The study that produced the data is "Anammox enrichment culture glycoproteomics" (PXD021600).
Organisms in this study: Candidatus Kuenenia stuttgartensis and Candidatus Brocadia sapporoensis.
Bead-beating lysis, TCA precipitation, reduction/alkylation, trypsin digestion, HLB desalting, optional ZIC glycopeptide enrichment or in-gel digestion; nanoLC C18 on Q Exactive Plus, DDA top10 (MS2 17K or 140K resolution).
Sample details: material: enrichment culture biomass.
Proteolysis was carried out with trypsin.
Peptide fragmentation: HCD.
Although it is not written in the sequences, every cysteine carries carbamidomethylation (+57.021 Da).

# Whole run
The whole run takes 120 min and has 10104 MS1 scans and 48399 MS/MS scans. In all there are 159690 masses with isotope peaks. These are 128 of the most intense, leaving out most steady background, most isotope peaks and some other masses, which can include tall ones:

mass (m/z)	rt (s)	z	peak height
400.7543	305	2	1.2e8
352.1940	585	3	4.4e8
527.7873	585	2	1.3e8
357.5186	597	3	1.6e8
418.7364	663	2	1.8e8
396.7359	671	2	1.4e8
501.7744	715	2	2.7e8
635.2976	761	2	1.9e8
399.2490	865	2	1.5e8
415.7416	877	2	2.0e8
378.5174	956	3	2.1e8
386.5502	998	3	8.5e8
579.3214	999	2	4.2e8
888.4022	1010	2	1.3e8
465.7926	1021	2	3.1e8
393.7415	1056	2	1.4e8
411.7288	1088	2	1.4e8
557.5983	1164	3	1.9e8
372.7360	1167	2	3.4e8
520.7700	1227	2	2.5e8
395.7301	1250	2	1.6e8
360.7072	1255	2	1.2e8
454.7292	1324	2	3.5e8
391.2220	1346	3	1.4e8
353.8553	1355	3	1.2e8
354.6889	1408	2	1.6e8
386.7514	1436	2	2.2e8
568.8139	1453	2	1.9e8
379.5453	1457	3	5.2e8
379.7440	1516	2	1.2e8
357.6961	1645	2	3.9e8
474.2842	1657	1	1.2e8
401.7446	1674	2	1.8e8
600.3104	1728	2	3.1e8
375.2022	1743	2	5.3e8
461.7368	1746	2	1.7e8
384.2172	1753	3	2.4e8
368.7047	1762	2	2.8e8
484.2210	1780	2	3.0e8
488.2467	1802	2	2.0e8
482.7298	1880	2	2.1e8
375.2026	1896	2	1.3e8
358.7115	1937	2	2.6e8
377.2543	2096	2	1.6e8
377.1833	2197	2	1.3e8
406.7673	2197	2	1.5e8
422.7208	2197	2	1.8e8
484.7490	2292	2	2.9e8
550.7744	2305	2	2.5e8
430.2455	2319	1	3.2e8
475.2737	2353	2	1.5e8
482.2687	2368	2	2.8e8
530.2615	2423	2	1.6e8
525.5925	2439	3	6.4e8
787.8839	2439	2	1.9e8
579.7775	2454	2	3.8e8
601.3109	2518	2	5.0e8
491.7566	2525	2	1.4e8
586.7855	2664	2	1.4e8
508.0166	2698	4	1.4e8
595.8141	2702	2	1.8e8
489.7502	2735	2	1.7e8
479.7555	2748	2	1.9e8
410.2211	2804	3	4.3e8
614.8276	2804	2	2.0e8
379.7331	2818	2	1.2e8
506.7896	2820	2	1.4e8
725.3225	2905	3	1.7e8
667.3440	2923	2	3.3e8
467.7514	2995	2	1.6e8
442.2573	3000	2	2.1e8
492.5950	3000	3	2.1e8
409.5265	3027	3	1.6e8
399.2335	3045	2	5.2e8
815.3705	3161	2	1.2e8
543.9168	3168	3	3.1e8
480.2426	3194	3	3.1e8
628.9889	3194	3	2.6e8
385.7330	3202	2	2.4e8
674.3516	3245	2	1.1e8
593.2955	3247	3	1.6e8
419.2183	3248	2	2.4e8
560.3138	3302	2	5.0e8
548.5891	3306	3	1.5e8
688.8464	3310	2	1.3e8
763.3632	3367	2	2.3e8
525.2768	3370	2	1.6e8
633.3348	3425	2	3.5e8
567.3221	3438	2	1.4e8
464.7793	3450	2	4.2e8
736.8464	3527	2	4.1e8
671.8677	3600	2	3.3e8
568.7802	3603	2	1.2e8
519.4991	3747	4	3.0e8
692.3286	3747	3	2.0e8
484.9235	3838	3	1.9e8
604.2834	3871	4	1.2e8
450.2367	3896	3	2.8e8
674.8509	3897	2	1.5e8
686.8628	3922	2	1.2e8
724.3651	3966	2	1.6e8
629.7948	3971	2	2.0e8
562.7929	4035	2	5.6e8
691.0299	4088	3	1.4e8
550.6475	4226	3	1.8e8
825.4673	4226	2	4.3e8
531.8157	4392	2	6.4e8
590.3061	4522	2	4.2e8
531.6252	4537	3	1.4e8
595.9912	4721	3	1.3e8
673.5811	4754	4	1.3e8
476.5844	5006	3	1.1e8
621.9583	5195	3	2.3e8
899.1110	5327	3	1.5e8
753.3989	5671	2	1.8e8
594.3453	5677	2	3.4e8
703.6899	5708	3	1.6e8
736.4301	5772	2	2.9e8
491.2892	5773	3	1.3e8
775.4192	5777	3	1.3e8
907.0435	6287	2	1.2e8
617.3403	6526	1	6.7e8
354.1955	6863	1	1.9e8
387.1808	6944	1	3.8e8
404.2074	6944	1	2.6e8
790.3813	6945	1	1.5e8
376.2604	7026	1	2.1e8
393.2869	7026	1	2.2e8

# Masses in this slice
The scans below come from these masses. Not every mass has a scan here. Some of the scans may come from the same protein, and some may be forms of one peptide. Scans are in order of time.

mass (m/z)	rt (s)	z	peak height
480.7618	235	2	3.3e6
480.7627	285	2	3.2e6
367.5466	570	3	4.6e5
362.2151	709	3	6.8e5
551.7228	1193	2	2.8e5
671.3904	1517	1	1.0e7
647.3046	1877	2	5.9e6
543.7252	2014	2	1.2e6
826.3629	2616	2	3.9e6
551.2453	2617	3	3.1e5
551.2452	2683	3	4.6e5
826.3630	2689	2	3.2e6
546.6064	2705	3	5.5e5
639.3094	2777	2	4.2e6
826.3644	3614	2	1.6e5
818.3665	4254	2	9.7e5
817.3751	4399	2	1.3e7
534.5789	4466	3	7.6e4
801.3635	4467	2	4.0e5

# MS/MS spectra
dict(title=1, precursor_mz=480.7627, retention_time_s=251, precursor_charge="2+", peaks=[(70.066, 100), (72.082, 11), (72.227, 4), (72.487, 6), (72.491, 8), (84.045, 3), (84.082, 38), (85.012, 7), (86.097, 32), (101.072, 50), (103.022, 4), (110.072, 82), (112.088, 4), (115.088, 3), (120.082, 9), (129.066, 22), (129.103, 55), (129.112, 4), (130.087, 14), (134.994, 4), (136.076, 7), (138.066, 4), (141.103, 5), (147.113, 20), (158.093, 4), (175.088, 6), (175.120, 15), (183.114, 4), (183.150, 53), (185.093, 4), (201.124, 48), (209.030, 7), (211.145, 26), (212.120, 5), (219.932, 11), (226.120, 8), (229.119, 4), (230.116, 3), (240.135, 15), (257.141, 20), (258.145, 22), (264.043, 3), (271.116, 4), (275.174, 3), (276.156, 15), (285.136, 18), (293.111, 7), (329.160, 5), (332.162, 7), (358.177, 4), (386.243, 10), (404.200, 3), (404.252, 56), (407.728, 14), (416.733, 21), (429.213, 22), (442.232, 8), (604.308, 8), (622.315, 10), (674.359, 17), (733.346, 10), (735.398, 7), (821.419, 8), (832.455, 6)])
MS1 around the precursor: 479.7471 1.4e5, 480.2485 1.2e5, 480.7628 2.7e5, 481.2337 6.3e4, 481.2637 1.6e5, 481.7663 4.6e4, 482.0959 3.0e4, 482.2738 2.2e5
Candidate: GAPLW(+31.99)KEK (confidence 90%)
Fragment annotation: [(70.066, "imm(P)"), (84.045, "imm(E-18)"), (84.082, "imm(K-17)"), (86.097, "imm(L/I)"), (101.072, "a2"), (129.066, "b2"), (129.103, "y1-18"), (130.087, "y1-17"), (147.113, "y1"), (183.150, "PL-28 internal"), (211.145, "PL internal"), (226.120, "b3"), (258.145, "y2-18"), (276.156, "y2"), (332.162, "LW(+31.99) internal"), (386.243, "y3-18"), (404.252, "y3"), (407.728, "y6-18^2+"), (416.733, "y6^2+"), (429.213, "PLW(+31.99) internal"), (604.308, "y4-18"), (622.315, "y4"), (735.398, "y5"), (832.455, "y6")]

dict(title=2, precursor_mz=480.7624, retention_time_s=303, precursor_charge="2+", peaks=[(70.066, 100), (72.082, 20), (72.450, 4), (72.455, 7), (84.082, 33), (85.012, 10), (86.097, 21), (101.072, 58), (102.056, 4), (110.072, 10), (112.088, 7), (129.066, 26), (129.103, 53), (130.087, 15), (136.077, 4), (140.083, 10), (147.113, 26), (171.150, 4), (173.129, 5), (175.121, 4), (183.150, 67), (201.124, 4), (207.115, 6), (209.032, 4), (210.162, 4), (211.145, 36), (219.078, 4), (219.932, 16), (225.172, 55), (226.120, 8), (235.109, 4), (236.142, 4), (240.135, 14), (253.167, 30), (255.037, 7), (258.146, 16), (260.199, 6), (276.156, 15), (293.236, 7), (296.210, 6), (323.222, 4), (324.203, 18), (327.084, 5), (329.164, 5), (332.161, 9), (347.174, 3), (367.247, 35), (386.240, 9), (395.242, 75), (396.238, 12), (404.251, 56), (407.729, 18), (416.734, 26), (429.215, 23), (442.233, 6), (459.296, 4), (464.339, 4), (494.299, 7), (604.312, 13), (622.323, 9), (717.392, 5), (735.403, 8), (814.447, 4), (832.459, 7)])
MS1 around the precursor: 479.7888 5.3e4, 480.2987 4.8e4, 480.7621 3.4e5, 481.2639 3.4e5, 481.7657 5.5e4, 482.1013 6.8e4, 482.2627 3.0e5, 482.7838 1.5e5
Same precursor as scan 1. Recurring here: scan 1's b3, y1, y2, y3, y4, y5, y6 and y6^2+.
Candidate: GAPLW(+31.99)KEK (confidence 90%)
Fragment annotation: [(70.066, "imm(P)"), (84.082, "imm(K-17)"), (86.097, "imm(L/I)"), (101.072, "a2"), (102.056, "imm(E)"), (129.066, "b2"), (129.103, "y1-18"), (130.087, "y1-17"), (147.113, "y1"), (183.150, "PL-28 internal"), (211.145, "PL internal"), (226.120, "b3"), (258.146, "y2-18"), (276.156, "y2"), (332.161, "LW(+31.99) internal"), (347.174, "W(+31.99)K internal"), (386.240, "y3-18"), (404.251, "y3"), (407.729, "y6-18^2+"), (416.734, "y6^2+"), (429.215, "PLW(+31.99) internal"), (604.312, "y4-18"), (622.323, "y4"), (717.392, "y5-18"), (735.403, "y5"), (814.447, "y6-18"), (832.459, "y6")]

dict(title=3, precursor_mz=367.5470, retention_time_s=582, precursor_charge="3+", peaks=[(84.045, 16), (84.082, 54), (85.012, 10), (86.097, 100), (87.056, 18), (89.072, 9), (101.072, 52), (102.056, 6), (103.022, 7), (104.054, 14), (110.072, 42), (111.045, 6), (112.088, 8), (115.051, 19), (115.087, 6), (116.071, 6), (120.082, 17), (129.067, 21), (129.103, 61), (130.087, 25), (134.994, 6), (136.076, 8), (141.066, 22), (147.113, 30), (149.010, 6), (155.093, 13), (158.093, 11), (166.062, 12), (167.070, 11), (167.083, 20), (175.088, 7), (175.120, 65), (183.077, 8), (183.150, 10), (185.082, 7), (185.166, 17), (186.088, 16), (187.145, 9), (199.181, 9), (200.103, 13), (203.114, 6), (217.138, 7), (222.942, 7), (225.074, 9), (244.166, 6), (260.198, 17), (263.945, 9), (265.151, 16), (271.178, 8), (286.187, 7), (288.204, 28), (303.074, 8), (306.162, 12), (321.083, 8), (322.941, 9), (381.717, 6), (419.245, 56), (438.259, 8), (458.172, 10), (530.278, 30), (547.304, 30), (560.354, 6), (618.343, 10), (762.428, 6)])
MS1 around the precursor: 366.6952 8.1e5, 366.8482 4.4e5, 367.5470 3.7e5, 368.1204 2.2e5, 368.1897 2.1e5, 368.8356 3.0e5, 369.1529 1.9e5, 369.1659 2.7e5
Candidate: GAPLW(+15.99)KEKR (confidence 70%) / something unlisted (confidence 30%)
Fragment annotation: [(84.045, "imm(E-18)"), (84.082, "imm(K-17)"), (86.097, "imm(L/I)"), (101.072, "a2"), (102.056, "imm(E)"), (112.088, "imm(R-17)"), (129.067, "b2"), (158.093, "y1-17"), (175.120, "y1"), (286.187, "y2-17"), (381.717, "y5^2+"), (438.259, "y6^2+"), (560.354, "y4"), (762.428, "y5")]

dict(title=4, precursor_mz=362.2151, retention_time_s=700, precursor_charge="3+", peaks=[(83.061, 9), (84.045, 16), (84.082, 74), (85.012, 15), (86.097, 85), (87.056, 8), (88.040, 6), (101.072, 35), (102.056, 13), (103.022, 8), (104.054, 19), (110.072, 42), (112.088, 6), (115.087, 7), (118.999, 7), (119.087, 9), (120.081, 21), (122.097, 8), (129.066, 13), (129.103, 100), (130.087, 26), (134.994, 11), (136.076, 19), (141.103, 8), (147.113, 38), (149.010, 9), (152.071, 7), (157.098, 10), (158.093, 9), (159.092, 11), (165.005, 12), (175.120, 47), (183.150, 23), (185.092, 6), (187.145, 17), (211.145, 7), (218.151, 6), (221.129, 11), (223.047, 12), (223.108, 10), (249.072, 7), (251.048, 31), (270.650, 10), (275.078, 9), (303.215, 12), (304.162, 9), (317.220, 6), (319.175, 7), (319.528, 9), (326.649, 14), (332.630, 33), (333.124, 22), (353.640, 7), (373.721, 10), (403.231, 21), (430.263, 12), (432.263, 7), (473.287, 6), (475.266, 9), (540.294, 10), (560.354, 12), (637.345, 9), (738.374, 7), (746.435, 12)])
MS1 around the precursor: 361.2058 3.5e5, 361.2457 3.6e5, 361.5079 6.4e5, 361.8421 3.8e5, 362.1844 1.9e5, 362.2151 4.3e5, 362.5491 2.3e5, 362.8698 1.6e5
Candidate: GAPLWKEKR (confidence 99%)
Fragment annotation: [(84.045, "imm(E-18)"), (84.082, "imm(K-17)"), (86.097, "imm(L/I)"), (101.072, "a2"), (102.056, "imm(E)"), (112.088, "imm(R-17)"), (129.066, "b2"), (158.093, "y1-17"), (159.092, "imm(W)"), (175.120, "y1"), (303.215, "y2"), (319.528, "y7^3+"), (373.721, "y5^2+"), (430.263, "y6^2+"), (432.263, "y3"), (560.354, "y4"), (746.435, "y5")]

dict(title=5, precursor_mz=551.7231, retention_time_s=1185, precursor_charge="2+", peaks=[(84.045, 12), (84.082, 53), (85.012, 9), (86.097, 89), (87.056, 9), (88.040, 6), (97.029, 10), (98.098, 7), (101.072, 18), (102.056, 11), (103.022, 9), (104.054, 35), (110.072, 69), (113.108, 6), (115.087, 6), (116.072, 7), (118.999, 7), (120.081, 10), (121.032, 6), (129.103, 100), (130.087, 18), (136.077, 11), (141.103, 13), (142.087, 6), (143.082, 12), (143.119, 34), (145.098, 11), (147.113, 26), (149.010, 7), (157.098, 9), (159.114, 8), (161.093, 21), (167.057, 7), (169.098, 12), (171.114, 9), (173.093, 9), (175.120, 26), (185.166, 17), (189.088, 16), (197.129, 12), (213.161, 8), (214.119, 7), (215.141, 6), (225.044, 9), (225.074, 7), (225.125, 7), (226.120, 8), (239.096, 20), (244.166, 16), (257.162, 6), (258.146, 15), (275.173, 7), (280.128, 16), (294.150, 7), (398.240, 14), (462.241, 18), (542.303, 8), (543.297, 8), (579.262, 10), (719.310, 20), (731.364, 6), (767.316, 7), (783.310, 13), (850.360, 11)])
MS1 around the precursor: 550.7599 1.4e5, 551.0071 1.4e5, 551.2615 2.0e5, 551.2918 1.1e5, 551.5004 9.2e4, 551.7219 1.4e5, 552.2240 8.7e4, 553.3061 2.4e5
Candidate: TSMGM(+15.99)SMADR (confidence 50%) / TSM(+15.99)GMSMADR (confidence 10%) / something unlisted (confidence 40%)
Fragment annotation, assuming the first: [(88.040, "imm(D)"), (104.054, "imm(M)"), (161.093, "a2"), (175.120, "y1"), (189.088, "b2"), (579.262, "y5"), (719.310, "y7-64"), (783.310, "y7"), (850.360, "y8-64")]

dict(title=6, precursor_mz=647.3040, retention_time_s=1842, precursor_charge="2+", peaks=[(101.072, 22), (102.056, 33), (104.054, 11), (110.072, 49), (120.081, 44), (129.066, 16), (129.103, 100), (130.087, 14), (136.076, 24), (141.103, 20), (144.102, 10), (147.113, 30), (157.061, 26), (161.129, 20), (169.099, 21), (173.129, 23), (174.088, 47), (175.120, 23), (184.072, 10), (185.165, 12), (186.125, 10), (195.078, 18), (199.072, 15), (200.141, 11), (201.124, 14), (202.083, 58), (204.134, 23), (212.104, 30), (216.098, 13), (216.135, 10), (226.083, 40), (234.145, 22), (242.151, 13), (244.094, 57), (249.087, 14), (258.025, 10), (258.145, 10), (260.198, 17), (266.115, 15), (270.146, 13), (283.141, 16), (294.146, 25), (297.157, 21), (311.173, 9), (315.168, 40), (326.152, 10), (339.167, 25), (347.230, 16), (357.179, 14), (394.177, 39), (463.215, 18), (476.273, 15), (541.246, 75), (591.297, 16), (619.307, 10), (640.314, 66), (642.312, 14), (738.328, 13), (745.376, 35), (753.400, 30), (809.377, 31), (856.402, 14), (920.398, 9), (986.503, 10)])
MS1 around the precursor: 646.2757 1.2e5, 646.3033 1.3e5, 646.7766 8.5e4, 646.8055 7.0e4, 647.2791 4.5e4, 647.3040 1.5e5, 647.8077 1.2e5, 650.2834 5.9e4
Candidate: none found

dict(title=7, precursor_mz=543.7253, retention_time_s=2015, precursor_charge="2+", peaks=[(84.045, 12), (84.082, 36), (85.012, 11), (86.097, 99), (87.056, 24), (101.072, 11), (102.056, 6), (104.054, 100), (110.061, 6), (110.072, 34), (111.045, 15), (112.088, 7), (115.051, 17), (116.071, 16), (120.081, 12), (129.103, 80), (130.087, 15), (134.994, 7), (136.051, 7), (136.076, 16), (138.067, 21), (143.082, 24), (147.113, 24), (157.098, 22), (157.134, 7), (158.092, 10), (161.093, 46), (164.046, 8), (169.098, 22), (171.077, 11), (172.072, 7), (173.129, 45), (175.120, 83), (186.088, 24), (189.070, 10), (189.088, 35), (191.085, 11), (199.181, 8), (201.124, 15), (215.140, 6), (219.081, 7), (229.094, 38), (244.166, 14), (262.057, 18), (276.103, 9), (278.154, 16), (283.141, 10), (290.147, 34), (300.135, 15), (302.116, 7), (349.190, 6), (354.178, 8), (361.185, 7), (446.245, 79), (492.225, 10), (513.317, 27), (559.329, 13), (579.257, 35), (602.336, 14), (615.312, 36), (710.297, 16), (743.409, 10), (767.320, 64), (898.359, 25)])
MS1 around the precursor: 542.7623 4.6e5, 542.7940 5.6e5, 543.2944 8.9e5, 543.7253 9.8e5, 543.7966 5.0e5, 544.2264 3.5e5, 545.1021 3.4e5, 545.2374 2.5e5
Candidate: TSMGMSMADR (confidence 99%)
Fragment annotation: [(104.054, "imm(M)"), (112.088, "imm(R-17)"), (158.092, "y1-17"), (161.093, "a2"), (171.077, "b2-18"), (175.120, "y1"), (189.088, "b2"), (276.103, "SMG internal"), (290.147, "y2"), (302.116, "b3-18"), (361.185, "y3"), (492.225, "y4"), (579.257, "y5"), (710.297, "y6"), (767.320, "y7"), (898.359, "y8")]

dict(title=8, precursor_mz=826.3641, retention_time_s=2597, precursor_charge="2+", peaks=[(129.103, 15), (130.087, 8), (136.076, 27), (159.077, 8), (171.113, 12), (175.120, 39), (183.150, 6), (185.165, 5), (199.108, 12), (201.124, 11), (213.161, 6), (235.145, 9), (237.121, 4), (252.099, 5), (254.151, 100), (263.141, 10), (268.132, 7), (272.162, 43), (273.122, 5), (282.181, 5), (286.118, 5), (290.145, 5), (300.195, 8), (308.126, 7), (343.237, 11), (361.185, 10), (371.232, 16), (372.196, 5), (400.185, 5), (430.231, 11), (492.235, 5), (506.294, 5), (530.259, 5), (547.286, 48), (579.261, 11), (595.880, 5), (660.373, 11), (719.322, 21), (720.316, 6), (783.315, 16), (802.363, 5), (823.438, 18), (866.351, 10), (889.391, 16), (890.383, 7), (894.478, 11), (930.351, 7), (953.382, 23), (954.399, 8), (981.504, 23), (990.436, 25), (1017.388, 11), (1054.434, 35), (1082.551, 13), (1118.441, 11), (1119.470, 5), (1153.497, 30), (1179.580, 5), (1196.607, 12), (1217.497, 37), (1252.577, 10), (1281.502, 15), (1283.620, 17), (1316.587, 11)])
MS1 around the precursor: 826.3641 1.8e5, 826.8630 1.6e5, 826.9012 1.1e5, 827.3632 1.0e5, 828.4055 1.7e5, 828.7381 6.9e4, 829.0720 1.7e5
Compared with scan 7, this peptide measures about 565.28 Da heavier. Shared peaks include scan 7's y1, y2, y3, y4 and y5.
Candidate: ASIVYTSM(+15.99)GM(+15.99)SMADR (confidence 98%)
Fragment annotation: [(136.076, "imm(Y)"), (159.077, "b2"), (175.120, "y1"), (254.151, "b3-18"), (272.162, "b3"), (273.122, "y2-17"), (282.181, "SIV-18 internal"), (290.145, "y2"), (300.195, "SIV internal"), (343.237, "a4"), (361.185, "y3"), (371.232, "b4"), (492.235, "y4"), (579.261, "y5"), (719.322, "y7-64"), (783.315, "y7"), (866.351, "y8-64"), (930.351, "y8"), (953.382, "y9-64"), (1017.388, "y9"), (1054.434, "y10-64"), (1118.441, "y10"), (1217.497, "y11-64"), (1281.502, "y11")]

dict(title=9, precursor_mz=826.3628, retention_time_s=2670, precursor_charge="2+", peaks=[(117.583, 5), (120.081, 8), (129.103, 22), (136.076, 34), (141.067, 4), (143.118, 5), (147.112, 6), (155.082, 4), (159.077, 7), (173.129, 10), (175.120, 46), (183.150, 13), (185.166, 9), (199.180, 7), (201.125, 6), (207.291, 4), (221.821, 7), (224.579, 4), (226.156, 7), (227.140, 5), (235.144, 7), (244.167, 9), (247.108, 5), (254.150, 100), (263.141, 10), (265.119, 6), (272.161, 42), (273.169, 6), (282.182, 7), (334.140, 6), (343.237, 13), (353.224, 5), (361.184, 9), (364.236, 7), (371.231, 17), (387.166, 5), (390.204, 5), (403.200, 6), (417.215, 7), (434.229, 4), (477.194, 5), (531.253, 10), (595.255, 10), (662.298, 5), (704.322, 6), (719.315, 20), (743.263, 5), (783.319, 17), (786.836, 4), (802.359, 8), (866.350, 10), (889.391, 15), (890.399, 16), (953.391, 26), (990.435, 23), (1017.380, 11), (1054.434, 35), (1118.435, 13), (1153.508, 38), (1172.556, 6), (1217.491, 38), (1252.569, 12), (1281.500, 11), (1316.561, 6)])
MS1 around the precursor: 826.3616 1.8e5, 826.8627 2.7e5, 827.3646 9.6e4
The same precursor as scan 8. A modification may sit on another residue here, which would move the fragments between the two sites. The peaks in common include that scan's b3, b4, y1, y3, y7, y9, y10 and y11.
Candidate: ASIVYTSM(+15.99)GMSM(+15.99)ADR (confidence 95%) / ASIVYTSM(+15.99)GM(+15.99)SMADR (confidence 5%)
Fragment annotation, assuming the first: [(136.076, "imm(Y)"), (141.067, "b2-18"), (159.077, "b2"), (175.120, "y1"), (244.167, "a3"), (254.150, "b3-18"), (272.161, "b3"), (343.237, "a4"), (353.224, "b4-18"), (361.184, "y3"), (371.231, "b4"), (531.253, "y5-64"), (595.255, "y5"), (662.298, "y6-64"), (719.315, "y7-64"), (783.319, "y7"), (866.350, "y8-64"), (953.391, "y9-64"), (1017.380, "y9"), (1054.434, "y10-64"), (1118.435, "y10"), (1281.500, "y11"), (1316.561, "y12-64")]

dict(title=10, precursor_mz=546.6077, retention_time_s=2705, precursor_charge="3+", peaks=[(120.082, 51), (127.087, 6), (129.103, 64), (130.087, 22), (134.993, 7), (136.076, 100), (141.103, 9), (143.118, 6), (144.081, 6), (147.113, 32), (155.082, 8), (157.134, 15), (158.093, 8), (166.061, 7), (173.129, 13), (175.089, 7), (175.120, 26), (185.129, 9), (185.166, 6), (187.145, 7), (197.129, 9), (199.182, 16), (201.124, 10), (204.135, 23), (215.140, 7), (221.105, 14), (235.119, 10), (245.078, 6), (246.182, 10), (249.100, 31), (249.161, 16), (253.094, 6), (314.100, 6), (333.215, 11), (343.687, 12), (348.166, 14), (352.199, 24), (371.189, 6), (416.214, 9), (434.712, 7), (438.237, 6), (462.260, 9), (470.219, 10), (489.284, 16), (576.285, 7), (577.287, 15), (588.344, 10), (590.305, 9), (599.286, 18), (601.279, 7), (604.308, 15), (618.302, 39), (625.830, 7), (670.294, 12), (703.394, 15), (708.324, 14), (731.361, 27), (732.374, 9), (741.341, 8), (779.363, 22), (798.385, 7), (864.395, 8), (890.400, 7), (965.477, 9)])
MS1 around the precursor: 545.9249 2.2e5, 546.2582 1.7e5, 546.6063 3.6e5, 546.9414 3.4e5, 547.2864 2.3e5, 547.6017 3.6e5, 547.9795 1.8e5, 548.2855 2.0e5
Candidate: FARENLQAMDESVK (confidence 99%)
Fragment annotation: [(120.082, "imm(F)"), (129.103, "y1-18"), (130.087, "y1-17"), (147.113, "y1"), (246.182, "y2"), (333.215, "y3"), (462.260, "y4"), (577.287, "y5"), (590.305, "a5"), (601.279, "b5-17"), (618.302, "b5"), (708.324, "y6"), (779.363, "y7"), (890.400, "y8-17")]

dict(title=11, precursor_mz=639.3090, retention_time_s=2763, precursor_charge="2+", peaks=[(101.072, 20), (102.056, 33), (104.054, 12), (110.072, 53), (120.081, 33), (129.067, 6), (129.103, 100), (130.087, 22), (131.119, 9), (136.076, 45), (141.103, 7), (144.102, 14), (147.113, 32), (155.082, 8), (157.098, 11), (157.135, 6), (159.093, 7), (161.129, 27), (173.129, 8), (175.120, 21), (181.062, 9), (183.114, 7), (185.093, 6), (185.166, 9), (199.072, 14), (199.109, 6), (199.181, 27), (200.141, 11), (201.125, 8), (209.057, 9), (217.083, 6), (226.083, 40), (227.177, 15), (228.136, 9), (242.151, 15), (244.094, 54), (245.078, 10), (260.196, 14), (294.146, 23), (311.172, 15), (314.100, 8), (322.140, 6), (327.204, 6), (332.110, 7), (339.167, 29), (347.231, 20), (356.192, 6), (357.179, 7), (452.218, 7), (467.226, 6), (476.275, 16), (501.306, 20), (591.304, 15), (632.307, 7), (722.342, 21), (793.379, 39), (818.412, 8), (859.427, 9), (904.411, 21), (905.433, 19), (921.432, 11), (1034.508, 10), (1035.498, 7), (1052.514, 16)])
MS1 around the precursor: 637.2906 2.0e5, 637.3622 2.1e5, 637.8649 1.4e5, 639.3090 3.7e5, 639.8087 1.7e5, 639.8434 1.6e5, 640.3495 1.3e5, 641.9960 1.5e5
Candidate: unknown

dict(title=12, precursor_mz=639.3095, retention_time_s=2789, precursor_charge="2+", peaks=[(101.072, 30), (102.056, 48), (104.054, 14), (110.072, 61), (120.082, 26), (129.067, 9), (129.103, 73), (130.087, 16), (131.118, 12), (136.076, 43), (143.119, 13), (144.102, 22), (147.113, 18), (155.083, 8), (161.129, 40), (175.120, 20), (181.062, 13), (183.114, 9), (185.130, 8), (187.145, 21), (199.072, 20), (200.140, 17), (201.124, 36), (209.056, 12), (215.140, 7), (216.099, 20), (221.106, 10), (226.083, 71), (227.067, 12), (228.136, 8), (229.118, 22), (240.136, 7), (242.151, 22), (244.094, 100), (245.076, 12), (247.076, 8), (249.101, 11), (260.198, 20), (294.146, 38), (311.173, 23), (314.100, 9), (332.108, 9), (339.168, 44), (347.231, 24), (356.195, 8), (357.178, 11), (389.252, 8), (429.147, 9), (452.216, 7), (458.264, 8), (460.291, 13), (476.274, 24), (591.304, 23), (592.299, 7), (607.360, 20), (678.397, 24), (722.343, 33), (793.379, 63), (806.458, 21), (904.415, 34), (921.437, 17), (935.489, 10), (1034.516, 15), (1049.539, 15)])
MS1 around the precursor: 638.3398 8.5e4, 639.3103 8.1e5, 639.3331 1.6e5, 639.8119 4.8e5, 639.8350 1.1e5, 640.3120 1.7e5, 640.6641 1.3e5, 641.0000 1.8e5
Candidate: unassigned

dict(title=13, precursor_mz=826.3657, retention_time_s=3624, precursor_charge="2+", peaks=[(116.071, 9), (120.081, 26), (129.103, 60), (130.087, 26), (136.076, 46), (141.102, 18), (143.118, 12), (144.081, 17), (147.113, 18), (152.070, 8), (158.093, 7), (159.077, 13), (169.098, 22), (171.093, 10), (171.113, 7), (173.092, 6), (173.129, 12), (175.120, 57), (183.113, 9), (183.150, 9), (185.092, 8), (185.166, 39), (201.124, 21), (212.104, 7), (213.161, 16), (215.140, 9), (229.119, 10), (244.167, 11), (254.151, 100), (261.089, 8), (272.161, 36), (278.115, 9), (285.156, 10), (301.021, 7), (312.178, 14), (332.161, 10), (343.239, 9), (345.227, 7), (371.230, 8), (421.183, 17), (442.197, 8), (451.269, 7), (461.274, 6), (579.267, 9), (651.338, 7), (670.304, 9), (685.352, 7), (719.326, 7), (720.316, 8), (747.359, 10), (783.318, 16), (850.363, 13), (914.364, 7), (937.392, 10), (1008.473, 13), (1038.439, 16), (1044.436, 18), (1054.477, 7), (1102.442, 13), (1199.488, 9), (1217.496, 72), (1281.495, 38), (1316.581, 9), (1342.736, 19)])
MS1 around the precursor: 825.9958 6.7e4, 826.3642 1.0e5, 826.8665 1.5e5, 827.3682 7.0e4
Same precursor as scan 8, but 17 min later. The peaks in common include scan 8's b2, b3, b4, y1, y7 and y11.
Candidate: ASIVYTSM(+15.99)GM(+15.99)SMADR (confidence 75%) / ASIVYTSM(+15.99)GMSM(+15.99)ADR (confidence 15%)
Fragment annotation, assuming the first: [(136.076, "imm(Y)"), (158.093, "y1-17"), (159.077, "b2"), (175.120, "y1"), (244.167, "a3"), (254.151, "b3-18"), (272.161, "b3"), (371.230, "b4"), (783.318, "y7"), (1217.496, "y11-64"), (1281.495, "y11")]

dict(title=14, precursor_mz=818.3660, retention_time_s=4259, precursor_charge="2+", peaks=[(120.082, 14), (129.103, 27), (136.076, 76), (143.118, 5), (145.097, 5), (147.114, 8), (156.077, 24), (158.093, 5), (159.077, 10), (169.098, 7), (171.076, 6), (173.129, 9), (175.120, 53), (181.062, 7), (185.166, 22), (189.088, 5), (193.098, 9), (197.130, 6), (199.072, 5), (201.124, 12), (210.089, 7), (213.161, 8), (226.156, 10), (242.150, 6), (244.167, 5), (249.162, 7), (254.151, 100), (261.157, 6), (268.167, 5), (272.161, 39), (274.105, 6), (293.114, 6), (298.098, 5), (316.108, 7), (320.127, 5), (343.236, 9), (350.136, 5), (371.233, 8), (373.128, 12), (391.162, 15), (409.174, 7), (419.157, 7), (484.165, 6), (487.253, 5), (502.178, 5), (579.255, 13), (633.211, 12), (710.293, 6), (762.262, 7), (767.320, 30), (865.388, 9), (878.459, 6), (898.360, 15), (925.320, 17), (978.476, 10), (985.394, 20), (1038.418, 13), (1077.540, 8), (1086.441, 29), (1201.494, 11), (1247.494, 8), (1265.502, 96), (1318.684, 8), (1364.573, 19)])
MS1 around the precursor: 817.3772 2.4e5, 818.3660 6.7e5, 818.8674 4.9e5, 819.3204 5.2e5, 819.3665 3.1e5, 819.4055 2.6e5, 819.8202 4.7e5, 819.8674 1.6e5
Compared with scan 9, the neutral mass is about 15.99 Da lighter. Recurring here: scan 9's b2, b3, b4 and y1. Shifted by that mass: scan 9's y5 to 579.255, y7 to 767.320, y11 to 1265.502.
Candidate: ASIVYTSM(+15.99)GMSMADR (confidence 99%)
Fragment annotation: [(136.076, "imm(Y)"), (158.093, "y1-17"), (159.077, "b2"), (171.076, "TS-18 internal"), (173.129, "SI-28 internal"), (175.120, "y1"), (185.166, "IV-28 internal"), (189.088, "TS internal"), (201.124, "SI internal"), (213.161, "IV internal"), (244.167, "a3"), (254.151, "b3-18"), (272.161, "b3"), (343.236, "a4"), (371.233, "b4"), (579.255, "y5"), (710.293, "y6"), (767.320, "y7"), (1201.494, "y11-64"), (1247.494, "y11-18"), (1265.502, "y11"), (1364.573, "y12")]
Probable co-eluting peptide: ESGYYIYEMEGCH (2+, m/z 819.32): y1 156.077, b3 274.105, y2 316.108, y3 373.128, y5 633.211, y6 762.262, y7 925.320

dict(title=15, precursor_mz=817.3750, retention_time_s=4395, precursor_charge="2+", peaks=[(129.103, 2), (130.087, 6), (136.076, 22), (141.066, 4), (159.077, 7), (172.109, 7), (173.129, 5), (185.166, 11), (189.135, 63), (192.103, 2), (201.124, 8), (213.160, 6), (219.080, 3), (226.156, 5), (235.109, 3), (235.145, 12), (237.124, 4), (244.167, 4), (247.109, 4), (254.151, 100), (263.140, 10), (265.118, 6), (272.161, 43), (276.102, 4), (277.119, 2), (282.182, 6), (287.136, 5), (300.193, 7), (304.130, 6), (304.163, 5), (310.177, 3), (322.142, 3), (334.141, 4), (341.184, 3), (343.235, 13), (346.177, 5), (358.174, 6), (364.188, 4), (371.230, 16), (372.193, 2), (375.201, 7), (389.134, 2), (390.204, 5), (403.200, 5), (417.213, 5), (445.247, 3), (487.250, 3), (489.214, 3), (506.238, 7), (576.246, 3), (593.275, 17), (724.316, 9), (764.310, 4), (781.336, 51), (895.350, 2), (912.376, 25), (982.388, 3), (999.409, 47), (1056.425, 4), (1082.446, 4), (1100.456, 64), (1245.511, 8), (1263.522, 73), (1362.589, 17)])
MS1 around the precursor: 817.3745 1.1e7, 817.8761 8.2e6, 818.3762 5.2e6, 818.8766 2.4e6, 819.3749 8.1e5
Relative to scan 14, the neutral mass is about 1.98 Da lighter. The peaks in common include that scan's b2, b3 and b4. Shifted by that mass: scan 14's y11 to 1263.522, y12 to 1362.589.
Candidate: ASIVYTSMGMSMADR(+14.02) (confidence 90%)
Fragment annotation: [(136.076, "imm(Y)"), (141.066, "b2-18"), (159.077, "b2"), (172.109, "y1-17"), (173.129, "SI-28 internal"), (185.166, "IV-28 internal"), (189.135, "y1"), (201.124, "SI internal"), (213.160, "IV internal"), (219.080, "SM internal"), (235.145, "VY-28 internal"), (237.124, "YT-28 internal"), (244.167, "a3"), (247.109, "YT-18 internal"), (254.151, "b3-18"), (263.140, "VY internal"), (265.118, "YT internal"), (272.161, "b3"), (276.102, "SMG internal"), (282.182, "SIV-18 internal"), (287.136, "y2-17"), (300.193, "SIV internal"), (304.163, "y2"), (343.235, "a4"), (346.177, "VYT-18 internal"), (358.174, "y3-17"), (364.188, "VYT internal"), (371.230, "b4"), (375.201, "y3"), (489.214, "y4-17"), (506.238, "y4"), (576.246, "y5-17"), (593.275, "y5"), (724.316, "y6"), (764.310, "y7-17"), (781.336, "y7"), (895.350, "y8-17"), (912.376, "y8"), (982.388, "y9-17"), (999.409, "y9"), (1082.446, "y10-18"), (1100.456, "y10"), (1245.511, "y11-18"), (1263.522, "y11"), (1362.589, "y12")]

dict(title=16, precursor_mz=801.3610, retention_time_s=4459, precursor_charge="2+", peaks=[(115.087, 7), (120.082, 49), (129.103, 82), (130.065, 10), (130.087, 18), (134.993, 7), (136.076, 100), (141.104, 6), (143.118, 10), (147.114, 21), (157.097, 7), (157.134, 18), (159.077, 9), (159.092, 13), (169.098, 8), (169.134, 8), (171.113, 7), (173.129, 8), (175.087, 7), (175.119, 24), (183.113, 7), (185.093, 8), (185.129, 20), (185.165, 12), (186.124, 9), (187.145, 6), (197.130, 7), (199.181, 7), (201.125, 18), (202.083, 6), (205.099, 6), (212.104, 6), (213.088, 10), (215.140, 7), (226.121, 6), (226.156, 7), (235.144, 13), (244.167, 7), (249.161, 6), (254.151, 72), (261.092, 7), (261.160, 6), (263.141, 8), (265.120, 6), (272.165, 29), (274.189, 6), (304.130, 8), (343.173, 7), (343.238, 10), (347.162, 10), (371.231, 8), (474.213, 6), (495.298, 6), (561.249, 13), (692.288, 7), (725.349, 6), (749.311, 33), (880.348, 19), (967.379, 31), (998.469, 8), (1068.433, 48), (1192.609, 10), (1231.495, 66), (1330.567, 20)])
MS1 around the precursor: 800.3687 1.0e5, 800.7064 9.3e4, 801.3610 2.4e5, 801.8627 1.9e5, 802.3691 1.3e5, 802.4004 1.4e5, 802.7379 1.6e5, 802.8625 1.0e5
Against scan 15, the neutral mass is about 32.03 Da lighter. Recurring here: scan 15's b2, b3 and b4. Shifted by that mass: scan 15's y3 to 343.173, y4 to 474.213, y5 to 561.249, y6 to 692.288, y7 to 749.311.
Candidate: ASIVYTSMGMSMAD(-18.01)R (confidence 85%) / something unlisted (confidence 15%)
Fragment annotation: [(136.076, "imm(Y)"), (159.077, "b2"), (173.129, "SI-28 internal"), (175.119, "y1"), (183.113, "SI-18 internal"), (201.125, "SI internal"), (235.144, "VY-28 internal"), (244.167, "a3"), (254.151, "b3-18"), (263.141, "VY internal"), (265.120, "YT internal"), (272.165, "b3"), (343.173, "y3"), (343.238, "a4"), (371.231, "b4"), (474.213, "y4"), (561.249, "y5"), (692.288, "y6"), (749.311, "y7"), (880.348, "y8"), (967.379, "y9"), (1068.433, "y10"), (1231.495, "y11"), (1330.567, "b13")]

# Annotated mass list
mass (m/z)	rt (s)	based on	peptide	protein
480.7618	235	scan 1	GAPLW(+31.99)KEK	kustc0694
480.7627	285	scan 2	GAPLW(+31.99)KEK	kustc0694
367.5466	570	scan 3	GAPLW(+15.99)KEKR (uncertain)	kustc0694, if the peptide is right
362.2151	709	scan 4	GAPLWKEKR	kustc0694
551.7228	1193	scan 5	TSMGM(+15.99)SMADR (only a guess)	kustc0694, if the peptide is right
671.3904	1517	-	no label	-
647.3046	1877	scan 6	no label	-
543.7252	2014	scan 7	TSMGMSMADR	kustc0694
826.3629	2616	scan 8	ASIVYTSM(+15.99)GM(+15.99)SMADR	kustc0694
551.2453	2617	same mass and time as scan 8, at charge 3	ASIVYTSM(+15.99)GM(+15.99)SMADR	kustc0694
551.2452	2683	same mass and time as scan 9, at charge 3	ASIVYTSM(+15.99)GMSM(+15.99)ADR (site uncertain)	kustc0694
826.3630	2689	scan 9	ASIVYTSM(+15.99)GMSM(+15.99)ADR (site uncertain)	kustc0694
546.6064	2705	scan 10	FARENLQAMDESVK	kustc0694
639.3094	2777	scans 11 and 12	no label	-
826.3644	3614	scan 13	ASIVYTSM(+15.99)GM(+15.99)SMADR (site uncertain)	kustc0694
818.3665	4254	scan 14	ASIVYTSM(+15.99)GMSMADR	kustc0694
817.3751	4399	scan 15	ASIVYTSMGMSMADR(+14.02)	kustc0694
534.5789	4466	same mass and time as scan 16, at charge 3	ASIVYTSMGMSMAD(-18.01)R	kustc0694
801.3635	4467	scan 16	ASIVYTSMGMSMAD(-18.01)R	kustc0694

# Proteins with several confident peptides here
- Scans 1, 2, 4, 7, 8, 9, 10, 13, 14, 15 and 16: 5 peptides of Hydrazine dehydrogenase (kustc0694, Q1PW30, Kuenenia stuttgartiensis). These scans cover residues 312-335 and 350-363 of its 582 residues. Scans 3 and 5 may belong here too.